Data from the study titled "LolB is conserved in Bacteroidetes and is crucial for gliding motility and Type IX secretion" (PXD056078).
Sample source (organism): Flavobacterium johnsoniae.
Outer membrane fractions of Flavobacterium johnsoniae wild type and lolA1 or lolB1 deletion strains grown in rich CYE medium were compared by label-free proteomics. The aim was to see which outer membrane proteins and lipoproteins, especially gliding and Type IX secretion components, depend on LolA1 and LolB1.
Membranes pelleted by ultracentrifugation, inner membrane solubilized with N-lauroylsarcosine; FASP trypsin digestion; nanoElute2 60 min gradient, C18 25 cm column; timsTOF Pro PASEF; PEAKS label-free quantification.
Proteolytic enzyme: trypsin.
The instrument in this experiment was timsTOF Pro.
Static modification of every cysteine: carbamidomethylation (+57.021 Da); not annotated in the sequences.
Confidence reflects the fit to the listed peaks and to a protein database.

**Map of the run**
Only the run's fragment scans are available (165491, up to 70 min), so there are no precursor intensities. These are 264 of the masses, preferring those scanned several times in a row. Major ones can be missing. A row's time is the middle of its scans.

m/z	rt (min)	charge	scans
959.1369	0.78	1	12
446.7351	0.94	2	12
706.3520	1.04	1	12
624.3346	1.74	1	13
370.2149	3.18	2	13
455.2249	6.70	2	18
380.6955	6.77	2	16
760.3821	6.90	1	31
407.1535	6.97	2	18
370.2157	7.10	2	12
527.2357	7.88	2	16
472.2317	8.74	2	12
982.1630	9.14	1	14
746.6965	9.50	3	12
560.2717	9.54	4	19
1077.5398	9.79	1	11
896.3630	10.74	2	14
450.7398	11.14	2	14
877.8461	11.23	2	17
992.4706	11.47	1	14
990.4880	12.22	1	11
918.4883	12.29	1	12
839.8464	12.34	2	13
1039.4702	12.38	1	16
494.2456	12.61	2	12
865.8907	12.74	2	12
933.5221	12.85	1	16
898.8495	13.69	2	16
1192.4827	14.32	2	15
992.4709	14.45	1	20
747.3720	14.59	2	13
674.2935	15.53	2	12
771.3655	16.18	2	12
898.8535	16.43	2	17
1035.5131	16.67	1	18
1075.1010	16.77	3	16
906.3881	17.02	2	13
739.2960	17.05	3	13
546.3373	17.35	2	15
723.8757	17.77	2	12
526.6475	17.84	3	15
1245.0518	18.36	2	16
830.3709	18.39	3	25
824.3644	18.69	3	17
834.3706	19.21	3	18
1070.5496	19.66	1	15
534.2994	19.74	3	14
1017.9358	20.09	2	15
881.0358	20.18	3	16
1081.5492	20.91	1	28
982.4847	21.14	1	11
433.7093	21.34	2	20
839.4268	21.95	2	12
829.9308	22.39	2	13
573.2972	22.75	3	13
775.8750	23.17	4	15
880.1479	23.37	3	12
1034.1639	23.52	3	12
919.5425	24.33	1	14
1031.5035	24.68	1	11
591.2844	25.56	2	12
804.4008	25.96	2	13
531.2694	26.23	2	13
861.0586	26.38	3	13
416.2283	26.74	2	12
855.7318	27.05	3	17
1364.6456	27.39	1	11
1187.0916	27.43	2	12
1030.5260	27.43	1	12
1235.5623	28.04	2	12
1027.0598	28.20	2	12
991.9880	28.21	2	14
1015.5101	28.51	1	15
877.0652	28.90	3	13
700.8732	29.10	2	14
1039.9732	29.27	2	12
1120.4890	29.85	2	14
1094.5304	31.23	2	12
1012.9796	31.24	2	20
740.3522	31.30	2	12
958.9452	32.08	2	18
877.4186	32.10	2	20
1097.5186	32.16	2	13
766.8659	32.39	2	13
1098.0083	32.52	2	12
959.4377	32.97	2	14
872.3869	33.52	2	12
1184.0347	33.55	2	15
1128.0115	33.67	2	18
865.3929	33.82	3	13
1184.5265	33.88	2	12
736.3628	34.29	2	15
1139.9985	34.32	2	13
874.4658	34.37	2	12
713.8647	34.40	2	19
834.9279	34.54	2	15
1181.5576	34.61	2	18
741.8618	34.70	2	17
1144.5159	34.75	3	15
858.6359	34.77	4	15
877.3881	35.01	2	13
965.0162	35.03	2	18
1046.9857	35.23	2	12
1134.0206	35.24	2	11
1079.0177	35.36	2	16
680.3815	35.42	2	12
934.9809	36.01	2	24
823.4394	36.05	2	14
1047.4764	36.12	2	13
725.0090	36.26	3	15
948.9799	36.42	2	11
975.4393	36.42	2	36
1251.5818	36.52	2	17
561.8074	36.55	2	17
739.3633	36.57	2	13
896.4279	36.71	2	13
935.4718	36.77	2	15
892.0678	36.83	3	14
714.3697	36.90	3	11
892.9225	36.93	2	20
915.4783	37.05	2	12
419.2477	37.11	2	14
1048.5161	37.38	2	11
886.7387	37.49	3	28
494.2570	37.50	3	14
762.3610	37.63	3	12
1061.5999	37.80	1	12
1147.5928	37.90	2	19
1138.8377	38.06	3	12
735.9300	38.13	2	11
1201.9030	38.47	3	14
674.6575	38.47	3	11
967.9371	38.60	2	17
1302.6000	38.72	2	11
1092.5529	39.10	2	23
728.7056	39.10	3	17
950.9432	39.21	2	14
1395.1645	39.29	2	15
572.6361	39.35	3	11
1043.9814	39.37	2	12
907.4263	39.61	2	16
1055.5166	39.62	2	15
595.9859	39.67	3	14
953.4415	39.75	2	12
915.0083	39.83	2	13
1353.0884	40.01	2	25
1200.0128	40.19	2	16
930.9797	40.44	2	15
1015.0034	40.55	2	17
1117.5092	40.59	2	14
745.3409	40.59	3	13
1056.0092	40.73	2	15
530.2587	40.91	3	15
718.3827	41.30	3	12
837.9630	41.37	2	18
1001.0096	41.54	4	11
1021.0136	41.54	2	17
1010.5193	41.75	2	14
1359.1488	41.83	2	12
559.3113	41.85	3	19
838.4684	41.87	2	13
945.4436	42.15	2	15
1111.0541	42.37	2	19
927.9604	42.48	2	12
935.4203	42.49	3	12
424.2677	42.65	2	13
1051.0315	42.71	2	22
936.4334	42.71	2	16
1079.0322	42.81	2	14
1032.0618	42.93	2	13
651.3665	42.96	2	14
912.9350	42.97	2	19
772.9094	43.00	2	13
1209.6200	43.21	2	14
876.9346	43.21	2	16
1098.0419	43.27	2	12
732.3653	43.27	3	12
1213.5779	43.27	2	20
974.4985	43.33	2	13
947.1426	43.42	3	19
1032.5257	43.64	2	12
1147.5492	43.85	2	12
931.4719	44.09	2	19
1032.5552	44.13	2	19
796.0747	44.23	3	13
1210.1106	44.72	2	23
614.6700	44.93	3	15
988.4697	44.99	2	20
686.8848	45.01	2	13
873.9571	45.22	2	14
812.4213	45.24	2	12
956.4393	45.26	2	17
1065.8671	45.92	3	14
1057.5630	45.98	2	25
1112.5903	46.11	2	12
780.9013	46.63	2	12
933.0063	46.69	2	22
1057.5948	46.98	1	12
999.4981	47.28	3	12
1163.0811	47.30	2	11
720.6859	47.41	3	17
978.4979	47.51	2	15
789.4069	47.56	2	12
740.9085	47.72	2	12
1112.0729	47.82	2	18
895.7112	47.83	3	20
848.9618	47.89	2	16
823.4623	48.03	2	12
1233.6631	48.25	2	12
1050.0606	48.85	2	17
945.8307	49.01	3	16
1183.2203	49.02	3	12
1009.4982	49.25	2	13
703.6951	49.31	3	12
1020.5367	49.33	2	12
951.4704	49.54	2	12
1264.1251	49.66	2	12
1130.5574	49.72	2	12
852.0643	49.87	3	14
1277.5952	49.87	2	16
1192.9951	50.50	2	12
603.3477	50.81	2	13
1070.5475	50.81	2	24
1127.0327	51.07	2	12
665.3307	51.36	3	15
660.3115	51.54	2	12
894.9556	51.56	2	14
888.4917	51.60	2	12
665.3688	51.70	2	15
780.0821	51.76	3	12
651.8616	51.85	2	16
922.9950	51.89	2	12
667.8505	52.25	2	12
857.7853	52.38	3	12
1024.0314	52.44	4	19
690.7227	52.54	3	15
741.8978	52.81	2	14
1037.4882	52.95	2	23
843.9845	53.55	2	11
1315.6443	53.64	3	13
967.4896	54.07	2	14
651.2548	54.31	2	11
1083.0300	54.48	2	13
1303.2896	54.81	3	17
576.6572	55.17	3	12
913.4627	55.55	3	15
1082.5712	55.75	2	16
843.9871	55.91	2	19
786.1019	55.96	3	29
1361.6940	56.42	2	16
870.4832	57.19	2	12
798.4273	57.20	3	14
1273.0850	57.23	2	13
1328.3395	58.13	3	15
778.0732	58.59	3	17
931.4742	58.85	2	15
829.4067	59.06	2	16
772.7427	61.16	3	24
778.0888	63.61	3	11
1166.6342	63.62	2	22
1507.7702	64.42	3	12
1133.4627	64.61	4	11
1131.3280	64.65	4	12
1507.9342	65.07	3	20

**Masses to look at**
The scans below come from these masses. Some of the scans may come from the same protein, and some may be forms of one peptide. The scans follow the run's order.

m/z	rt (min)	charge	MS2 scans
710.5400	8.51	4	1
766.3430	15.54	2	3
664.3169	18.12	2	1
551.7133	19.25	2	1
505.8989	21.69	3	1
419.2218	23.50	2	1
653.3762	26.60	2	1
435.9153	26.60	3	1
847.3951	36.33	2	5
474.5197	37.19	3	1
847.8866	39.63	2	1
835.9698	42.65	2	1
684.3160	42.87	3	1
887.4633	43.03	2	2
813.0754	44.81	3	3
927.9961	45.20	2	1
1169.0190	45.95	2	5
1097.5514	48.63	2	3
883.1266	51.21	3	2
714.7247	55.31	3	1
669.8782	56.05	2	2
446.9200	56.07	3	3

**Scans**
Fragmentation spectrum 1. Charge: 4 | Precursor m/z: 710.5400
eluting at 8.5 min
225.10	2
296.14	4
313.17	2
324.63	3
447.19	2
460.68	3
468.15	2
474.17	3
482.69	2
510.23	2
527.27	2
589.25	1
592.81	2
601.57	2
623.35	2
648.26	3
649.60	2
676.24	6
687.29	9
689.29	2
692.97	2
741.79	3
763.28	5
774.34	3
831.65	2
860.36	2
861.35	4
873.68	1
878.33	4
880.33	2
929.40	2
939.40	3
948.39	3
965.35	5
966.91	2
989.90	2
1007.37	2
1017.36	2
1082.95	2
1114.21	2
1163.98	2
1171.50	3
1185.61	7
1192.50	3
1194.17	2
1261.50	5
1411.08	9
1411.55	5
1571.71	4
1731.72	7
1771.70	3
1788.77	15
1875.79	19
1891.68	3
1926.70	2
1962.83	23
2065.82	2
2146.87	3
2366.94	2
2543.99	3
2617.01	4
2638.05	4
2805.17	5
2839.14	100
Peak identities:
  527.27 y_4
  687.29 y_5 +C
  774.34 y_6 +S
  861.35 y_7 +S
  948.39 y_8 +S
  510.23 y_9^2 +A
  1571.71 y_14
  1731.72 y_15 +C
  1788.77 y_16 +G
  1875.79 y_17 +S
  1962.83 y_18 +S
  692.97 y_19^3 +N
  1163.98 y_21^2 +YS
  1192.50 y_22^2 +G
  2543.99 y_23 +C
  225.10 b_2 +SH
  296.14 b_3 +A
  676.24 b_6 +CGY
  763.28 b_7 +S
  482.69 b_9^2 +NS
  989.90 b_19^2
  2065.82 b_20 +S
  689.29 b_20^3
  1771.70 y_16-17
  929.40 y_17-18^2
  2146.87 y_20-17
  2366.94 y_22-17
  474.17 b_9-17^2
  648.26 a_6
  2839.14 prec
Candidate: SHACGYSNSSGCGRPQNASSSCQSHR
Estimated confidence: 99%
Alternative assignments: nothing close
Protein: Filaggrin-2 (FLG2, Q5D862, Homo sapiens), a common contaminant

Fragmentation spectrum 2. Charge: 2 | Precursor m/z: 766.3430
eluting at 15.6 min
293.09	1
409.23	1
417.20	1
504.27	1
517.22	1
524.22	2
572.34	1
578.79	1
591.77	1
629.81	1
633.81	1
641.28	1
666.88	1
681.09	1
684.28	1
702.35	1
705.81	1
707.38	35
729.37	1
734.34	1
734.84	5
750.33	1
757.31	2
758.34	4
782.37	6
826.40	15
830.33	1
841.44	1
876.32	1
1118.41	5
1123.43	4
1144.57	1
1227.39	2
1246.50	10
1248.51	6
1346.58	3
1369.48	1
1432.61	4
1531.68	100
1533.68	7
Peak identities:
  1118.41 y_9
  1246.50 y_10 +K
  1432.61 y_12 +SV
  1123.43 b_10
  684.28 b_12-18^2
  734.34 prec-64^2
  1531.68 prec
Candidate: VSVKGDDM[Oxidation]CDVYK
Estimated confidence: 90%
Alternative assignments: nothing close
Protein: Glutathione peroxidase (BKM63_18440, A0A1J7C583)

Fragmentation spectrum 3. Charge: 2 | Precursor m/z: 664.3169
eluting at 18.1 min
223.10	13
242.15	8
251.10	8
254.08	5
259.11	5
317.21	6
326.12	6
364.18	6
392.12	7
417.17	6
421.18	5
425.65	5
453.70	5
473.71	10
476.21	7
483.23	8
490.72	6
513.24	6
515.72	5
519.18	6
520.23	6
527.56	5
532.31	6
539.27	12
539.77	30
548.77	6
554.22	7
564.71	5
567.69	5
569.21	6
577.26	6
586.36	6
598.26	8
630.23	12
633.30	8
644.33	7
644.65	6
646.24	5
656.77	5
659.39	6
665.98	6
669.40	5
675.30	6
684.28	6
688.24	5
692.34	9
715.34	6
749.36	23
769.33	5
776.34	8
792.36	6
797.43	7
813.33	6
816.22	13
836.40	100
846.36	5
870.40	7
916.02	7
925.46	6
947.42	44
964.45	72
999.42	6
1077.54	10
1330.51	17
Peak identities:
  317.21 y_3 +GIK
  532.31 y_5 +QS
  692.34 y_6 +C
  749.36 y_7 +G
  836.40 y_8 +S
  964.45 y_9 +Q
  1077.54 y_10 +I
  539.27 y_10^2
  251.10 b_2 +SY
  364.18 b_3 +I
  675.30 y_6-17
  947.42 y_9-17
  223.10 a_2
  242.15 int(IQ)
Candidate: SYIQSGCQSGIK
Estimated confidence: 99%
Alternative assignments: nothing close
Protein: Filaggrin-2 (FLG2, Q5D862, Homo sapiens), a common contaminant

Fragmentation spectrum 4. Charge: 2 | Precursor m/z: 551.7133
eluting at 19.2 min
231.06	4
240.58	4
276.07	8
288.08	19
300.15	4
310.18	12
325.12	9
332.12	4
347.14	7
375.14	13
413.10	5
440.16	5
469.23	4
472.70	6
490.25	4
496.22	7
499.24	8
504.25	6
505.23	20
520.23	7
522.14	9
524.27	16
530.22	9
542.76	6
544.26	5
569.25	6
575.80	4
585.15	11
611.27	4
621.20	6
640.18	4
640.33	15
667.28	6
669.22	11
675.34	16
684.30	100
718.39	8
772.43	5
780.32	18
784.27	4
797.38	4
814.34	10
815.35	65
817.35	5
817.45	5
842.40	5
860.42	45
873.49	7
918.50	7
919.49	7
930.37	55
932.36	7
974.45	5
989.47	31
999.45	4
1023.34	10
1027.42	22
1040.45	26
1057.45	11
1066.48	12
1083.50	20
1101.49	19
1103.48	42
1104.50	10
Peak identities:
  310.18 y_2 +YK
  524.27 y_4 +DV
  684.30 y_5 +C
  815.35 y_6 +M
  930.37 y_7 +D
  288.08 b_3 +GDD
  667.28 y_5-17
Candidate: GDDMCDVYK
Estimated confidence: 99%
Alternative assignments: nothing close
Protein: Glutathione peroxidase (BKM63_18440, A0A1J7C583)

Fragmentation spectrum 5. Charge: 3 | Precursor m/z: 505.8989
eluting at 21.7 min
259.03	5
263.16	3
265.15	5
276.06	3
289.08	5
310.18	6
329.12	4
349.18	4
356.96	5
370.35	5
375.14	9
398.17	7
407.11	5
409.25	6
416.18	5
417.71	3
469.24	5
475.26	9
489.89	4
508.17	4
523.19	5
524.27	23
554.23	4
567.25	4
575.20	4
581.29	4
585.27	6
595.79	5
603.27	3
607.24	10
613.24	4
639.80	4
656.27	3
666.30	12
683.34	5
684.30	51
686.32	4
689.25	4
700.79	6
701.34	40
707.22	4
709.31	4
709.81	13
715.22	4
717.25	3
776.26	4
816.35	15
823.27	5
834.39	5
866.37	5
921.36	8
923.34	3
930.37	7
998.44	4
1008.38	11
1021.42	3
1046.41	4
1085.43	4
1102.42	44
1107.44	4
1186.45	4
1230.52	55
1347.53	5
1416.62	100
Compared with scan 2, this peptide measures about 16.00 Da lighter. Moved by the same mass: that scan's b_10 to 1107.44, y_9 to 1102.42, y_10 to 1230.52, y_12 to 1416.62.
Peak identities:
  310.18 y_2 +YK
  409.25 y_3 +V
  524.27 y_4 +D
  684.30 y_5 +C
  930.37 y_7 +DM
  523.19 y_8^2 +D
  1102.42 y_9 +G
  1230.52 y_10 +K
  1416.62 y_12 +SV
  701.34 b_7
  1107.44 b_10 +MCD
  554.23 b_10^2
  666.30 y_5-18
  607.24 y_10-17^2
  683.34 b_7-18
  276.06 int(CD)
  407.11 int(DMC)
  416.18 int(KGDD)
Candidate: VSVKGDDMCDVYK
Estimated confidence: 99%
Alternative assignments: nothing close
Protein: Glutathione peroxidase (BKM63_18440, A0A1J7C583)

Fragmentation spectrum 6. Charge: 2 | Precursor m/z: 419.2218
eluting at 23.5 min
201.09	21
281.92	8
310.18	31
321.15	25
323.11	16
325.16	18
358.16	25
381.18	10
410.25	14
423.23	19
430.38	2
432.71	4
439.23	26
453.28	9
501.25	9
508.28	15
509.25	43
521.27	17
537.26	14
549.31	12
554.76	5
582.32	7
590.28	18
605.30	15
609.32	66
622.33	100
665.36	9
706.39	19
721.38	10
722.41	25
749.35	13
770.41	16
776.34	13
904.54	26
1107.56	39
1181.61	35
Peak identities:
  310.18 y_2 +YK
  609.32 y_5 +EAV
  722.41 y_6 +L
  358.16 b_3 +DLE
Candidate: DLEAVYK
Estimated confidence: 55%
Alternative assignments: something else (45%)
Protein: Glutathione peroxidase (BKM63_18440, A0A1J7C583), if the peptide is right

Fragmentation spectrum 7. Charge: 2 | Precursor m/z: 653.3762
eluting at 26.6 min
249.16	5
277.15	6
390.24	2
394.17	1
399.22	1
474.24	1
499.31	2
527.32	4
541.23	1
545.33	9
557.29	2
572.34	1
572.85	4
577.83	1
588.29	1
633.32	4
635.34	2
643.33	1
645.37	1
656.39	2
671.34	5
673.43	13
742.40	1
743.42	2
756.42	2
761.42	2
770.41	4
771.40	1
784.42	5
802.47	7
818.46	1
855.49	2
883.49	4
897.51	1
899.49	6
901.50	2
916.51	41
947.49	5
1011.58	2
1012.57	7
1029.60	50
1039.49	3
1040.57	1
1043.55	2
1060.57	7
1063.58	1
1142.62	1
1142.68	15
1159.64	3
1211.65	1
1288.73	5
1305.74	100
Peak identities:
  545.33 y_5
  673.43 y_6 +K
  802.47 y_7 +E
  916.51 y_8 +N
  1029.60 y_9 +I
  1142.68 y_10 +L
  277.15 b_2 +YL
  390.24 b_3 +I
  633.32 b_5 +NE
  761.42 b_6 +K
  947.49 b_8 +GE
  474.24 b_8^2
  1060.57 b_9 +L
  1159.64 b_10 +V
  527.32 y_5-18
  899.49 y_8-17
  1011.58 y_9-18
  1012.57 y_9-17
  1043.55 b_9-17
  1142.62 b_10-17
  249.16 a_2
  1305.74 prec
  399.22 int(GELV)
Candidate: YLINEKGELVK
Estimated confidence: 99%
Alternative assignments: nothing close
Protein: Glutathione peroxidase (BKM63_18440, A0A1J7C583)

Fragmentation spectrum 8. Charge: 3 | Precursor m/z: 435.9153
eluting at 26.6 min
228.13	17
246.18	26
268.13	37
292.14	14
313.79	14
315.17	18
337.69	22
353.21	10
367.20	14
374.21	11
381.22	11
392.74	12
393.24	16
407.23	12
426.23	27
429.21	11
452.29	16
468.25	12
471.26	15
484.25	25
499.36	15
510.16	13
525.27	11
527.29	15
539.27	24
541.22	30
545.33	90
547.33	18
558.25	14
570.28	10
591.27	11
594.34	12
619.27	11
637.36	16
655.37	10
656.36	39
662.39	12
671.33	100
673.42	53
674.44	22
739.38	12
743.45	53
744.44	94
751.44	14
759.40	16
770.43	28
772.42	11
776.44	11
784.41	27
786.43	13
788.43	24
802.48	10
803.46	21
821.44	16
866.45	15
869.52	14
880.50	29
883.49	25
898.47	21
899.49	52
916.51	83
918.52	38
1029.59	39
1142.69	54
Same neutral mass as scan 7, in a different charge state and at about the same time. Shared peaks include scan 7's y_5, y_6, y_7, y_8, y_9 and y_10.
Peak identities:
  246.18 y_2 +VK
  545.33 y_5 +GEL
  673.42 y_6 +K
  802.48 y_7 +E
  916.51 y_8 +N
  1029.59 y_9 +I
  1142.69 y_10 +L
  381.22 b_6^2
  899.49 y_8-17
  315.17 int(EKG)
  429.21 int(NEKG)
Candidate: YLINEKGELVK
Estimated confidence: 90%
Alternative assignments: nothing close
Protein: Glutathione peroxidase (BKM63_18440, A0A1J7C583)

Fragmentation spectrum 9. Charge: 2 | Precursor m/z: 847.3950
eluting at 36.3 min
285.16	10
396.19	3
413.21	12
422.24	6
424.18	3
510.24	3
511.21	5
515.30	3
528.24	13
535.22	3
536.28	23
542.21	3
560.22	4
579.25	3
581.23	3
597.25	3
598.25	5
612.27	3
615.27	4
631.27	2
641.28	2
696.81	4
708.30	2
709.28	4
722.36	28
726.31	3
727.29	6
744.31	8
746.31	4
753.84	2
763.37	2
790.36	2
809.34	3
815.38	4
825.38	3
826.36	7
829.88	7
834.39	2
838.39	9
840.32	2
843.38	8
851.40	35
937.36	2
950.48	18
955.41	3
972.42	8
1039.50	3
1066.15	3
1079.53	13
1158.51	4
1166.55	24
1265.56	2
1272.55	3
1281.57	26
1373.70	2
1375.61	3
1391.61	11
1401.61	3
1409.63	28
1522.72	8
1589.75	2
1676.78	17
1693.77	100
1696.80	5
Peak identities:
  422.24 y_3 +FQK
  536.28 y_4 +N
  722.36 y_5 +W
  851.40 y_6 +E
  950.48 y_7 +V
  1079.53 y_8 +E
  1166.55 y_9 +S
  1281.57 y_10 +D
  1409.63 y_11 +Q
  1522.72 y_12 +L
  285.16 b_3 +NGL
  413.21 b_4 +Q
  528.24 b_5 +D
  615.27 b_6 +S
  744.31 b_7 +E
  843.38 b_8 +V
  972.42 b_9 +E
  1158.51 b_10 +W
  1272.55 b_11 +N
  1391.61 y_11-18
  696.81 y_11-17^2
  396.19 b_4-17
  511.21 b_5-17
  598.25 b_6-17
  726.31 b_7-18
  727.29 b_7-17
  825.38 b_8-18
  826.36 b_8-17
  955.41 b_9-17
  1401.61 b_12-18
  838.39 prec-18^2
  1693.77 prec
Candidate: NGLQDSEVEWNFQK
Estimated confidence: 99%
Alternative assignments: nothing close
Protein: Glutathione peroxidase (BKM63_18440, A0A1J7C583)

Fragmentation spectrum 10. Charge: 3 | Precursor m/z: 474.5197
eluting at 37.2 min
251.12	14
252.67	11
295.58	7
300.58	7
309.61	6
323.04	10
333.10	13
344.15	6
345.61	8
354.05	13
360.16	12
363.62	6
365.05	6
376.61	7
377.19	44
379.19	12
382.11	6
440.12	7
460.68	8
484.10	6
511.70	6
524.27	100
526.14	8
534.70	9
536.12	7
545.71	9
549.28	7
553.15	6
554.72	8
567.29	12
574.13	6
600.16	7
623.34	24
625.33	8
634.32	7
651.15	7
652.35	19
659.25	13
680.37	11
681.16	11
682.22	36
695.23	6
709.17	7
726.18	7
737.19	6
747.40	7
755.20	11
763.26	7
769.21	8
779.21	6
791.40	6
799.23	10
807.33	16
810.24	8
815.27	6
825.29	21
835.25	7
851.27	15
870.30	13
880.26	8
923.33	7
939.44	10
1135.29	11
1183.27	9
Peak identities: nothing assigned
Candidate: unidentified

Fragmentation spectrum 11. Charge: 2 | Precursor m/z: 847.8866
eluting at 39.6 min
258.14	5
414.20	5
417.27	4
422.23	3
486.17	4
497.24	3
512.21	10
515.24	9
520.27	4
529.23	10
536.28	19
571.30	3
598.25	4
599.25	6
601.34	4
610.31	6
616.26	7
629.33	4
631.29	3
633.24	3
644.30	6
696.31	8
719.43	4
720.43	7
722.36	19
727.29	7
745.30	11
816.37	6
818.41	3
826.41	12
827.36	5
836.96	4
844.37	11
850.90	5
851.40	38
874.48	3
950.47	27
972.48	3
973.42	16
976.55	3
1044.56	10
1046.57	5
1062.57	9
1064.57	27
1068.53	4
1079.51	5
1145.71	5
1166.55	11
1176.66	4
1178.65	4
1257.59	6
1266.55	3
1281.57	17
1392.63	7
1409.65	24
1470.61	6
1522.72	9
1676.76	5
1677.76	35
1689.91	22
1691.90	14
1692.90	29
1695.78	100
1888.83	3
Relative to scan 9, the neutral mass is about 0.98 Da heavier. The peaks in common include scan 9's y_5, y_6, y_7, y_8, y_9, y_10, y_11 and y_12. Shifted by that mass: scan 9's b_4 to 414.20, b_5 to 529.23, b_6 to 616.26, b_7 to 745.30, b_8 to 844.37.
Peak identities:
  422.23 y_3 +FQK
  536.28 y_4 +N
  722.36 y_5 +W
  851.40 y_6 +E
  950.47 y_7 +V
  1079.51 y_8 +E
  1166.55 y_9 +S
  1281.57 y_10 +D
  1409.65 y_11 +Q
  1522.72 y_12 +L
  414.20 b_4
  529.23 b_5 +D
  616.26 b_6 +S
  745.30 b_7 +E
  844.37 b_8 +V
  973.42 b_9 +E
  1392.63 y_11-17
  696.31 y_11-18^2
  512.21 b_5-17
  598.25 b_6-18
  727.29 b_7-18
  827.36 b_8-17
  258.14 a_3
  816.37 a_8
Candidate: N[Deamidated]GLQDSEVEWNFQK
Estimated confidence: 98%
Alternative assignments: nothing close
Protein: Glutathione peroxidase (BKM63_18440, A0A1J7C583)

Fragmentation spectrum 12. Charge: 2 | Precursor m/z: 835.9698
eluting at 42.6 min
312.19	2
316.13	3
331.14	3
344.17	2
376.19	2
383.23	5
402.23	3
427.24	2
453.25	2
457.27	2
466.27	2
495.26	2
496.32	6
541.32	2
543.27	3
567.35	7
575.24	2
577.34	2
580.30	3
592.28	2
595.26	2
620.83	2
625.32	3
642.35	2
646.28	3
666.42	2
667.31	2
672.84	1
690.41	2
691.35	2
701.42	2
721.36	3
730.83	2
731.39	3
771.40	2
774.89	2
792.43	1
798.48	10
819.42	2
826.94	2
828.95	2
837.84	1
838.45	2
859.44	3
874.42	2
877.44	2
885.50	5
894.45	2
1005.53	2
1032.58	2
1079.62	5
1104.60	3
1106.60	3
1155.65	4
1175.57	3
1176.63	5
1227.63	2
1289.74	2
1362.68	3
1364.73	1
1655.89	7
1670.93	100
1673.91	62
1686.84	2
Peak identities:
  1005.53 y_10
  1104.60 y_11 +V
  312.19 b_3 +TPL
  383.23 b_4 +A
  496.32 b_5 +I
  567.35 b_6 +A
  666.42 b_7 +V
  1670.93 prec
Candidate: TPLAIAVDNSSSIAALK
Estimated confidence: 90%
Alternative assignments: nothing close
Protein: VWA domain-containing protein (SAMN05444388_11098, A0A1M5SR50)

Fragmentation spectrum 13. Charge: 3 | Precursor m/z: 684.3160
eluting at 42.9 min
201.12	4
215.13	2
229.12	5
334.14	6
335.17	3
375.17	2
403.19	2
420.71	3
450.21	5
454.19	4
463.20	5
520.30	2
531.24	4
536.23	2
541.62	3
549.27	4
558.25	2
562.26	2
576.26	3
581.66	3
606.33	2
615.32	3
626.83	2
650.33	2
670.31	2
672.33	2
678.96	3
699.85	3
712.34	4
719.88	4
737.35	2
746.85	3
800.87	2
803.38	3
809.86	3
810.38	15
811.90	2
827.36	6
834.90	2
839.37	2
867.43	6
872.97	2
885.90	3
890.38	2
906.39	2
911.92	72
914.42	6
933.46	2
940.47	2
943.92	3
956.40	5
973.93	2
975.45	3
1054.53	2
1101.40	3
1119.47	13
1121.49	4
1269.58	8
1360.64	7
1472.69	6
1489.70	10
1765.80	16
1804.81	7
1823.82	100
Peak identities:
  335.17 y_3 +GMK
  450.21 y_4 +D
  549.27 y_5 +V
  712.34 y_6 +Y
  827.36 y_7 +D
  956.40 y_8 +E
  1119.47 y_9 +Y
  1360.64 y_11 +IK
  1489.70 y_12 +E
  809.86 y_13^2 +E
  1765.80 y_14 +F
  911.92 y_15^2 +G
  229.12 b_2 +DI
  562.26 b_5 +GFE
  670.31 b_11^2
  800.87 y_13-18^2
  1804.81 y_15-18
  943.92 b_16-18^2
  201.12 a_2
Candidate: DIGFEEIKYEDYVDGMK
Estimated confidence: 99%
Alternative assignments: nothing close
Protein: Peptidyl-prolyl cis-trans isomerase (Fjoh_3911, A5FCZ3)

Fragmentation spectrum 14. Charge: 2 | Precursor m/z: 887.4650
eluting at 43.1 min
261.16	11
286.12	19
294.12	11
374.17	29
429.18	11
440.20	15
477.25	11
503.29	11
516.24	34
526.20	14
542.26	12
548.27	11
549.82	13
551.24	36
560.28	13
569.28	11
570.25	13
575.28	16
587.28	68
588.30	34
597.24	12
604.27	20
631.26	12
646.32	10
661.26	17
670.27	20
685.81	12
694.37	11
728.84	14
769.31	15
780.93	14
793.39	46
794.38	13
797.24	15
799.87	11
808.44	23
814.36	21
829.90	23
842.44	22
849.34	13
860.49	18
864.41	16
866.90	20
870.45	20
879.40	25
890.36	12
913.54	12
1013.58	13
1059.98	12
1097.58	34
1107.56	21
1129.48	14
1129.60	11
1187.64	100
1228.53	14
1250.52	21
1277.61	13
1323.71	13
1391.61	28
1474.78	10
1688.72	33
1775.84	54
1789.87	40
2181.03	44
Peak identities:
  575.28 y_5
  646.32 y_6 +A
  793.39 y_7 +F
  864.41 y_8 +A
  1187.64 y_11 +PLL
  516.24 b_5
  587.28 b_6 +A
  569.28 b_6-18
  570.25 b_6-17
  374.17 int(STNA)
Candidate: NVSTNAPLLAFAENQGK
Estimated confidence: 90%
Alternative assignments: nothing close
Protein: VWA domain-containing protein (SAMN05444388_11098, A0A1M5SR50)

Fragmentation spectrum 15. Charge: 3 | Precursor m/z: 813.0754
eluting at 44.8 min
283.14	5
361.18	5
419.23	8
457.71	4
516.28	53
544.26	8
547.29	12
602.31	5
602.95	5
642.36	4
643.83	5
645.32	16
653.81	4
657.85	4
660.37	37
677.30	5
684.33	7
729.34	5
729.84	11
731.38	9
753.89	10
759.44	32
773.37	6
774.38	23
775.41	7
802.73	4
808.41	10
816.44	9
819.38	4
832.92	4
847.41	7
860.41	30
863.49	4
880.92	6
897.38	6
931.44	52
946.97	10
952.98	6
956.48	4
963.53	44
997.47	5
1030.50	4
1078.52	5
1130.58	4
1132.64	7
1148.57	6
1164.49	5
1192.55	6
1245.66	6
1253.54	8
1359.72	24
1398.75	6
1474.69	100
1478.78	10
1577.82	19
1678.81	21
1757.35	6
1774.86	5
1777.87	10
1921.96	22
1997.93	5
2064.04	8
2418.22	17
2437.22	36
Peak identities:
  419.23 y_4
  516.28 y_5 +P
  645.32 y_6 +E
  773.37 y_7 +Q
  860.41 y_8 +S
  931.44 y_9 +A
  1078.52 y_10 +F
  1192.55 y_11 +N
  653.81 y_12^2 +N
  1474.69 y_14 +PA
  1678.81 y_16 +GF
  1777.87 y_17 +V
  547.29 b_5
  660.37 b_6 +I
  759.44 b_7 +V
  963.53 b_9 +GF
  1245.66 b_12 +PAN
  1359.72 b_13 +N
  753.89 b_14^2 +F
  1577.82 b_15 +A
  832.92 b_16^2 +S
  1921.96 b_18 +QE
  457.71 y_9-17^2
  729.34 y_14-17^2
  880.92 y_17-17^2
  283.14 b_3-18
  642.36 b_6-18
  1774.86 b_17-18
  952.98 b_18-17^2
  2437.22 prec
  544.26 int(PANNF)
Candidate: DKGFVIVGFPANNFASQEPGTNK
Estimated confidence: 99%
Alternative assignments: nothing close
Protein: Glutathione peroxidase (BKM63_18440, A0A1J7C583)

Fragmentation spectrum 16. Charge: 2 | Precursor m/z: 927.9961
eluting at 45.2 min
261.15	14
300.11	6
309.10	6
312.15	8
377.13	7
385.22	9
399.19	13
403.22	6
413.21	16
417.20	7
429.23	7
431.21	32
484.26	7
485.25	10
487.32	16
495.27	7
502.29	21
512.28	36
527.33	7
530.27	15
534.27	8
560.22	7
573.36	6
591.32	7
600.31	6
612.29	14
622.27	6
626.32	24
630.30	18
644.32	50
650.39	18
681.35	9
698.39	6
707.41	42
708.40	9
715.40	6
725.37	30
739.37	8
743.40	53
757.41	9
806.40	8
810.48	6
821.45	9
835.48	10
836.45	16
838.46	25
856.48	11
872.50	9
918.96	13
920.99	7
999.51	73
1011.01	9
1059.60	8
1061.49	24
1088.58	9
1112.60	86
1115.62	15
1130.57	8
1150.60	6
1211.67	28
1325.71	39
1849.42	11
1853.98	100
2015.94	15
Peak identities:
  261.15 y_2 +NK
  487.32 y_4 +LI
  650.39 y_5 +Y
  707.41 y_6 +G
  836.45 y_7 +E
  999.51 y_8 +Y
  1112.60 y_9 +I
  1211.67 y_10 +V
  1325.71 y_11 +N
  431.21 b_4
  530.27 b_5 +V
  644.32 b_6 +N
  743.40 b_7 +V
  856.48 b_8 +I
  312.15 b_3-18
  413.21 b_4-18
  512.28 b_5-18
  626.32 b_6-18
  838.46 b_8-18
  1130.57 b_10-18
  502.29 a_5
  715.40 a_7
  417.20 int(TDTV)
Candidate: ITDTVNVIYEGYLINK
Estimated confidence: 65%
Alternative assignments: ITDTVNVLYEGYLLNK (30%)
Protein: Peptidyl-prolyl cis-trans isomerase (Fjoh_3911, A5FCZ3)

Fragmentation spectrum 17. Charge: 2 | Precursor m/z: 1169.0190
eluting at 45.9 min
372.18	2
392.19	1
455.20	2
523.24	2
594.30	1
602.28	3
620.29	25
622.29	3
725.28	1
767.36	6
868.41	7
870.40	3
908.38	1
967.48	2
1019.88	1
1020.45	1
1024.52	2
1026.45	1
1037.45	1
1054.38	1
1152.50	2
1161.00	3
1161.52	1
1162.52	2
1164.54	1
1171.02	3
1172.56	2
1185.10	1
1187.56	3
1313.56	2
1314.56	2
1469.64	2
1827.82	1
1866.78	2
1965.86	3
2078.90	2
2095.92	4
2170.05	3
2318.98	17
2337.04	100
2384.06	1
Peak identities:
  392.19 y_3 +MNK
  523.24 y_4 +M
  767.36 y_6 +FP
  868.41 y_7 +T
  967.48 y_8 +V
  1187.56 y_10 +YG
  1965.86 y_16
  372.18 b_3 +EIE
  620.29 b_5 +TF
  908.38 b_7 +CQ
  1313.56 b_10 +QNY
  1469.64 b_12 +GV
  602.28 b_5-18
  2337.04 prec
  1314.56 b_10 13C
Candidate: EIETFCQQNYGVTFPMMNK
Estimated confidence: 99%
Alternative assignments: nothing close
Protein: Glutathione peroxidase (BKM63_18440, A0A1J7C583)

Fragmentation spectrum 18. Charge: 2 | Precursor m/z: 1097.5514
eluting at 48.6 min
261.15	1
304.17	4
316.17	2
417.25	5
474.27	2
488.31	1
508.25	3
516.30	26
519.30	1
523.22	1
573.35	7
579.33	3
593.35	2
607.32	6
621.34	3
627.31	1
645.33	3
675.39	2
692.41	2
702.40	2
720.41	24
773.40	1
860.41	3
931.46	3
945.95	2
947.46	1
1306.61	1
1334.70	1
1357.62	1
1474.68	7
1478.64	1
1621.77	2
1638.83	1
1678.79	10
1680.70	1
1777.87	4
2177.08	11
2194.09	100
Relative to scan 15, this peptide measures about 243.12 Da lighter. The peaks in common include scan 15's y_6, y_8, y_9, y_14 and y_17. Shifted by that mass: that scan's b_5 to 304.17 (b_3 here), b_6 to 417.25 (b_4 here), b_9 to 720.41 (b_7 here), b_15 to 1334.70 (b_13 here).
Peak identities:
  261.15 y_2 +NK
  645.33 y_6
  860.41 y_8 +SQ
  931.46 y_9 +A
  1306.61 y_12 +NNF
  1474.68 y_14 +PA
  1621.77 y_15 +F
  1777.87 y_17 +VG
  304.17 b_3 +GFV
  417.25 b_4 +I
  573.35 b_6 +VG
  720.41 b_7 +F
  1334.70 b_13
  1678.79 b_16 +SQE
  627.31 y_6-18
  702.40 b_7-18
  692.41 a_7
  2194.09 prec
Candidate: GFVIVGFPANNFASQEPGTNK
Estimated confidence: 99%
Alternative assignments: nothing close
Protein: Glutathione peroxidase (BKM63_18440, A0A1J7C583)

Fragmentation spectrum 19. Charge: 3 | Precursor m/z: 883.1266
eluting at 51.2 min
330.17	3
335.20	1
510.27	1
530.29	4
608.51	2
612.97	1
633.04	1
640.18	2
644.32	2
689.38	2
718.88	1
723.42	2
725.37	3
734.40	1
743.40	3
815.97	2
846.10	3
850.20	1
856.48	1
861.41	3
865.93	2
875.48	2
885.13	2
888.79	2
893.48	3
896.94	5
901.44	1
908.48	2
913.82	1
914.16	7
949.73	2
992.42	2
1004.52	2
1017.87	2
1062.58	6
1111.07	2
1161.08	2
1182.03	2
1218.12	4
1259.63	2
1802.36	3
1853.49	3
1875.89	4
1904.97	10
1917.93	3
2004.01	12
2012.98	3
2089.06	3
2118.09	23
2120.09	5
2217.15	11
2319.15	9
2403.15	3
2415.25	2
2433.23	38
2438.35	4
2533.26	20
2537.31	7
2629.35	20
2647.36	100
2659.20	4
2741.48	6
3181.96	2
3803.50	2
Peak identities:
  335.20 y_3 +STK
  1904.97 y_16
  2004.01 y_17 +V
  2118.09 y_18 +N
  2217.15 y_19 +V
  2433.23 y_21 +DT
  330.17 b_3 +ITD
  530.29 b_5 +TV
  644.32 b_6 +N
  743.40 b_7 +V
  856.48 b_8 +I
  2415.25 y_21-18
  725.37 b_7-18
  2647.36 prec
Candidate: ITDTVNVIYEGYLINKDVFDSTK
Estimated confidence: 90%
Alternative assignments: nothing close
Protein: Peptidyl-prolyl cis-trans isomerase (Fjoh_3911, A5FCZ3)

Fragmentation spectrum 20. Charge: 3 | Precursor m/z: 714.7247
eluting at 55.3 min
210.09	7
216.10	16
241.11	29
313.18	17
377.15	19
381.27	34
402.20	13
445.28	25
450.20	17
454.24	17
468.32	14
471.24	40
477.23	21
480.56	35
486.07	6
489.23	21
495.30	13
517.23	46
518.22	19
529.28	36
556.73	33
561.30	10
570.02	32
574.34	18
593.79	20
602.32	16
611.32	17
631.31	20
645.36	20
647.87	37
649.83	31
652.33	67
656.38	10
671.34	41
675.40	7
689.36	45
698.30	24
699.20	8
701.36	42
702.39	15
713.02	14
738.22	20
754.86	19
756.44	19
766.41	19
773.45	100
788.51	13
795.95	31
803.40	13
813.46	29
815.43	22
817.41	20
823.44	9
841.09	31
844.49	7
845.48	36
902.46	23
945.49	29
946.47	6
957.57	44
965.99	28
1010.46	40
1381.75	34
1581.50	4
Peak identities: nothing assigned
Candidate: unassigned

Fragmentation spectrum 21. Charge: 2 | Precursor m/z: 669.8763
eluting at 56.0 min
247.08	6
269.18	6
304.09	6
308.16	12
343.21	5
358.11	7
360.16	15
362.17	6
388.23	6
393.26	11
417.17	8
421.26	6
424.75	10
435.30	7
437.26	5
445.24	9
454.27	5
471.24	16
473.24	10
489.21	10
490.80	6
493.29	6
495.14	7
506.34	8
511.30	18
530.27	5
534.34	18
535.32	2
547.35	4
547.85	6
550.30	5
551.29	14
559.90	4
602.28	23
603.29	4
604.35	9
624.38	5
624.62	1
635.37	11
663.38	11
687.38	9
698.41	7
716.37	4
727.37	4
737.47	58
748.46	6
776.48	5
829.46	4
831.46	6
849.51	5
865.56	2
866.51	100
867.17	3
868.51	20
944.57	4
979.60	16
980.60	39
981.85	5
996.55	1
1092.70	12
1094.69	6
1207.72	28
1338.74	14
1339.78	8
Peak identities:
  454.27 y_4
  511.30 y_5 +G
  624.38 y_6 +L
  737.47 y_7 +L
  866.51 y_8 +E
  979.60 y_9 +L
  1207.72 y_11 +DI
  604.35 y_11^2
  247.08 b_2 +MD
  360.16 b_3 +I
  473.24 b_4 +L
  602.28 b_5 +E
  424.75 y_8-18^2
  1338.74 prec
  471.24 int(DILE)
Candidate: MDILELLGHIGK
Estimated confidence: 99%
Alternative assignments: nothing close
Protein: Peptidyl-prolyl cis-trans isomerase (Fjoh_3911, A5FCZ3)

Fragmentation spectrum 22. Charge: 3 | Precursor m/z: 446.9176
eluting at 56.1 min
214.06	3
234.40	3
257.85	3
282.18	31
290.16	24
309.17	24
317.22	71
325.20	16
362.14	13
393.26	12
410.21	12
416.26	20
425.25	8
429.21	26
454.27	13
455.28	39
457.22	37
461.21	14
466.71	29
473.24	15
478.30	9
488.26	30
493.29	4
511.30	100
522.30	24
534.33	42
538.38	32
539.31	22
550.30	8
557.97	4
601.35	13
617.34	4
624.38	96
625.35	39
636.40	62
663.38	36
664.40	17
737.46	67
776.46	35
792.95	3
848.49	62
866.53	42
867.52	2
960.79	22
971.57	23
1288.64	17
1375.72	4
Same neutral mass as scan 21, in a different charge state and at about the same time. The peaks in common include scan 21's b_4, y_4, y_5, y_6 and y_7.
Peak identities:
  317.22 y_3 +IGK
  454.27 y_4 +H
  511.30 y_5 +G
  624.38 y_6 +L
  737.46 y_7 +L
  473.24 b_4
  848.49 y_8-18
Candidate: MDILELLGHIGK
Estimated confidence: 99%
Alternative assignments: nothing close
Protein: Peptidyl-prolyl cis-trans isomerase (Fjoh_3911, A5FCZ3)

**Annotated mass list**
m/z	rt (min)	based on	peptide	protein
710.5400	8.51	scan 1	SHACGYSNSSGCGRPQNASSSCQSHR	FLG2 of Homo sapiens, a contaminant
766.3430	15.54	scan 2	VSVKGDDM[Oxidation]CDVYK	Glutathione peroxidase (A0A1J7C583)
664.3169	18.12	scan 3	SYIQSGCQSGIK	FLG2 of Homo sapiens, a contaminant
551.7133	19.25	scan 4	GDDMCDVYK	Glutathione peroxidase (A0A1J7C583)
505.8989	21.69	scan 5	VSVKGDDMCDVYK	Glutathione peroxidase (A0A1J7C583)
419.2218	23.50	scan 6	DLEAVYK (uncertain)	Glutathione peroxidase (A0A1J7C583), if the peptide is right
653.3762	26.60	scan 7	YLINEKGELVK	Glutathione peroxidase (A0A1J7C583)
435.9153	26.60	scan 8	YLINEKGELVK	Glutathione peroxidase (A0A1J7C583)
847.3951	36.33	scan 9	NGLQDSEVEWNFQK	Glutathione peroxidase (A0A1J7C583)
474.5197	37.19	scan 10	no label	-
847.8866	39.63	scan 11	N[Deamidated]GLQDSEVEWNFQK	Glutathione peroxidase (A0A1J7C583)
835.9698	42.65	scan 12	TPLAIAVDNSSSIAALK	VWA domain-containing protein (A0A1M5SR50)
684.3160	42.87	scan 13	DIGFEEIKYEDYVDGMK	Peptidyl-prolyl cis-trans isomerase (A5FCZ3)
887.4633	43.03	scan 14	NVSTNAPLLAFAENQGK	VWA domain-containing protein (A0A1M5SR50)
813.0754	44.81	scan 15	DKGFVIVGFPANNFASQEPGTNK	Glutathione peroxidase (A0A1J7C583)
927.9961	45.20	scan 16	ITDTVNVIYEGYLINK (I or L uncertain)	Peptidyl-prolyl cis-trans isomerase (A5FCZ3)
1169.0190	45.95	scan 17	EIETFCQQNYGVTFPMMNK	Glutathione peroxidase (A0A1J7C583)
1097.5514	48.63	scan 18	GFVIVGFPANNFASQEPGTNK	Glutathione peroxidase (A0A1J7C583)
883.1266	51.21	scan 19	ITDTVNVIYEGYLINKDVFDSTK	Peptidyl-prolyl cis-trans isomerase (A5FCZ3)
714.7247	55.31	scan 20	no label	-
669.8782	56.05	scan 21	MDILELLGHIGK	Peptidyl-prolyl cis-trans isomerase (A5FCZ3)
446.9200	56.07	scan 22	MDILELLGHIGK	Peptidyl-prolyl cis-trans isomerase (A5FCZ3)

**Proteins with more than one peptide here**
- Scans 1 and 3: 2 peptides of Filaggrin-2 (FLG2, Q5D862, Homo sapiens), a common contaminant. These scans cover residues 277-302 and 311-322 of its 2391 residues.
- Scans 2, 4, 5, 7, 8, 9, 11, 15, 17 and 18: 7 peptides of Glutathione peroxidase (BKM63_18440, A0A1J7C583). These scans cover residues 90-144 and 152-176 of its 195 residues. Scan 6 may belong here too.
- Scans 12 and 14: 2 peptides of VWA domain-containing protein (SAMN05444388_11098, A0A1M5SR50). These scans cover residues 68-84 and 437-453 of its 675 residues.
- Scans 13, 16, 19, 21 and 22: 4 peptides of Peptidyl-prolyl cis-trans isomerase (Fjoh_3911, A5FCZ3). These scans cover residues 1-12, 33-49 and 122-144 of its 208 residues.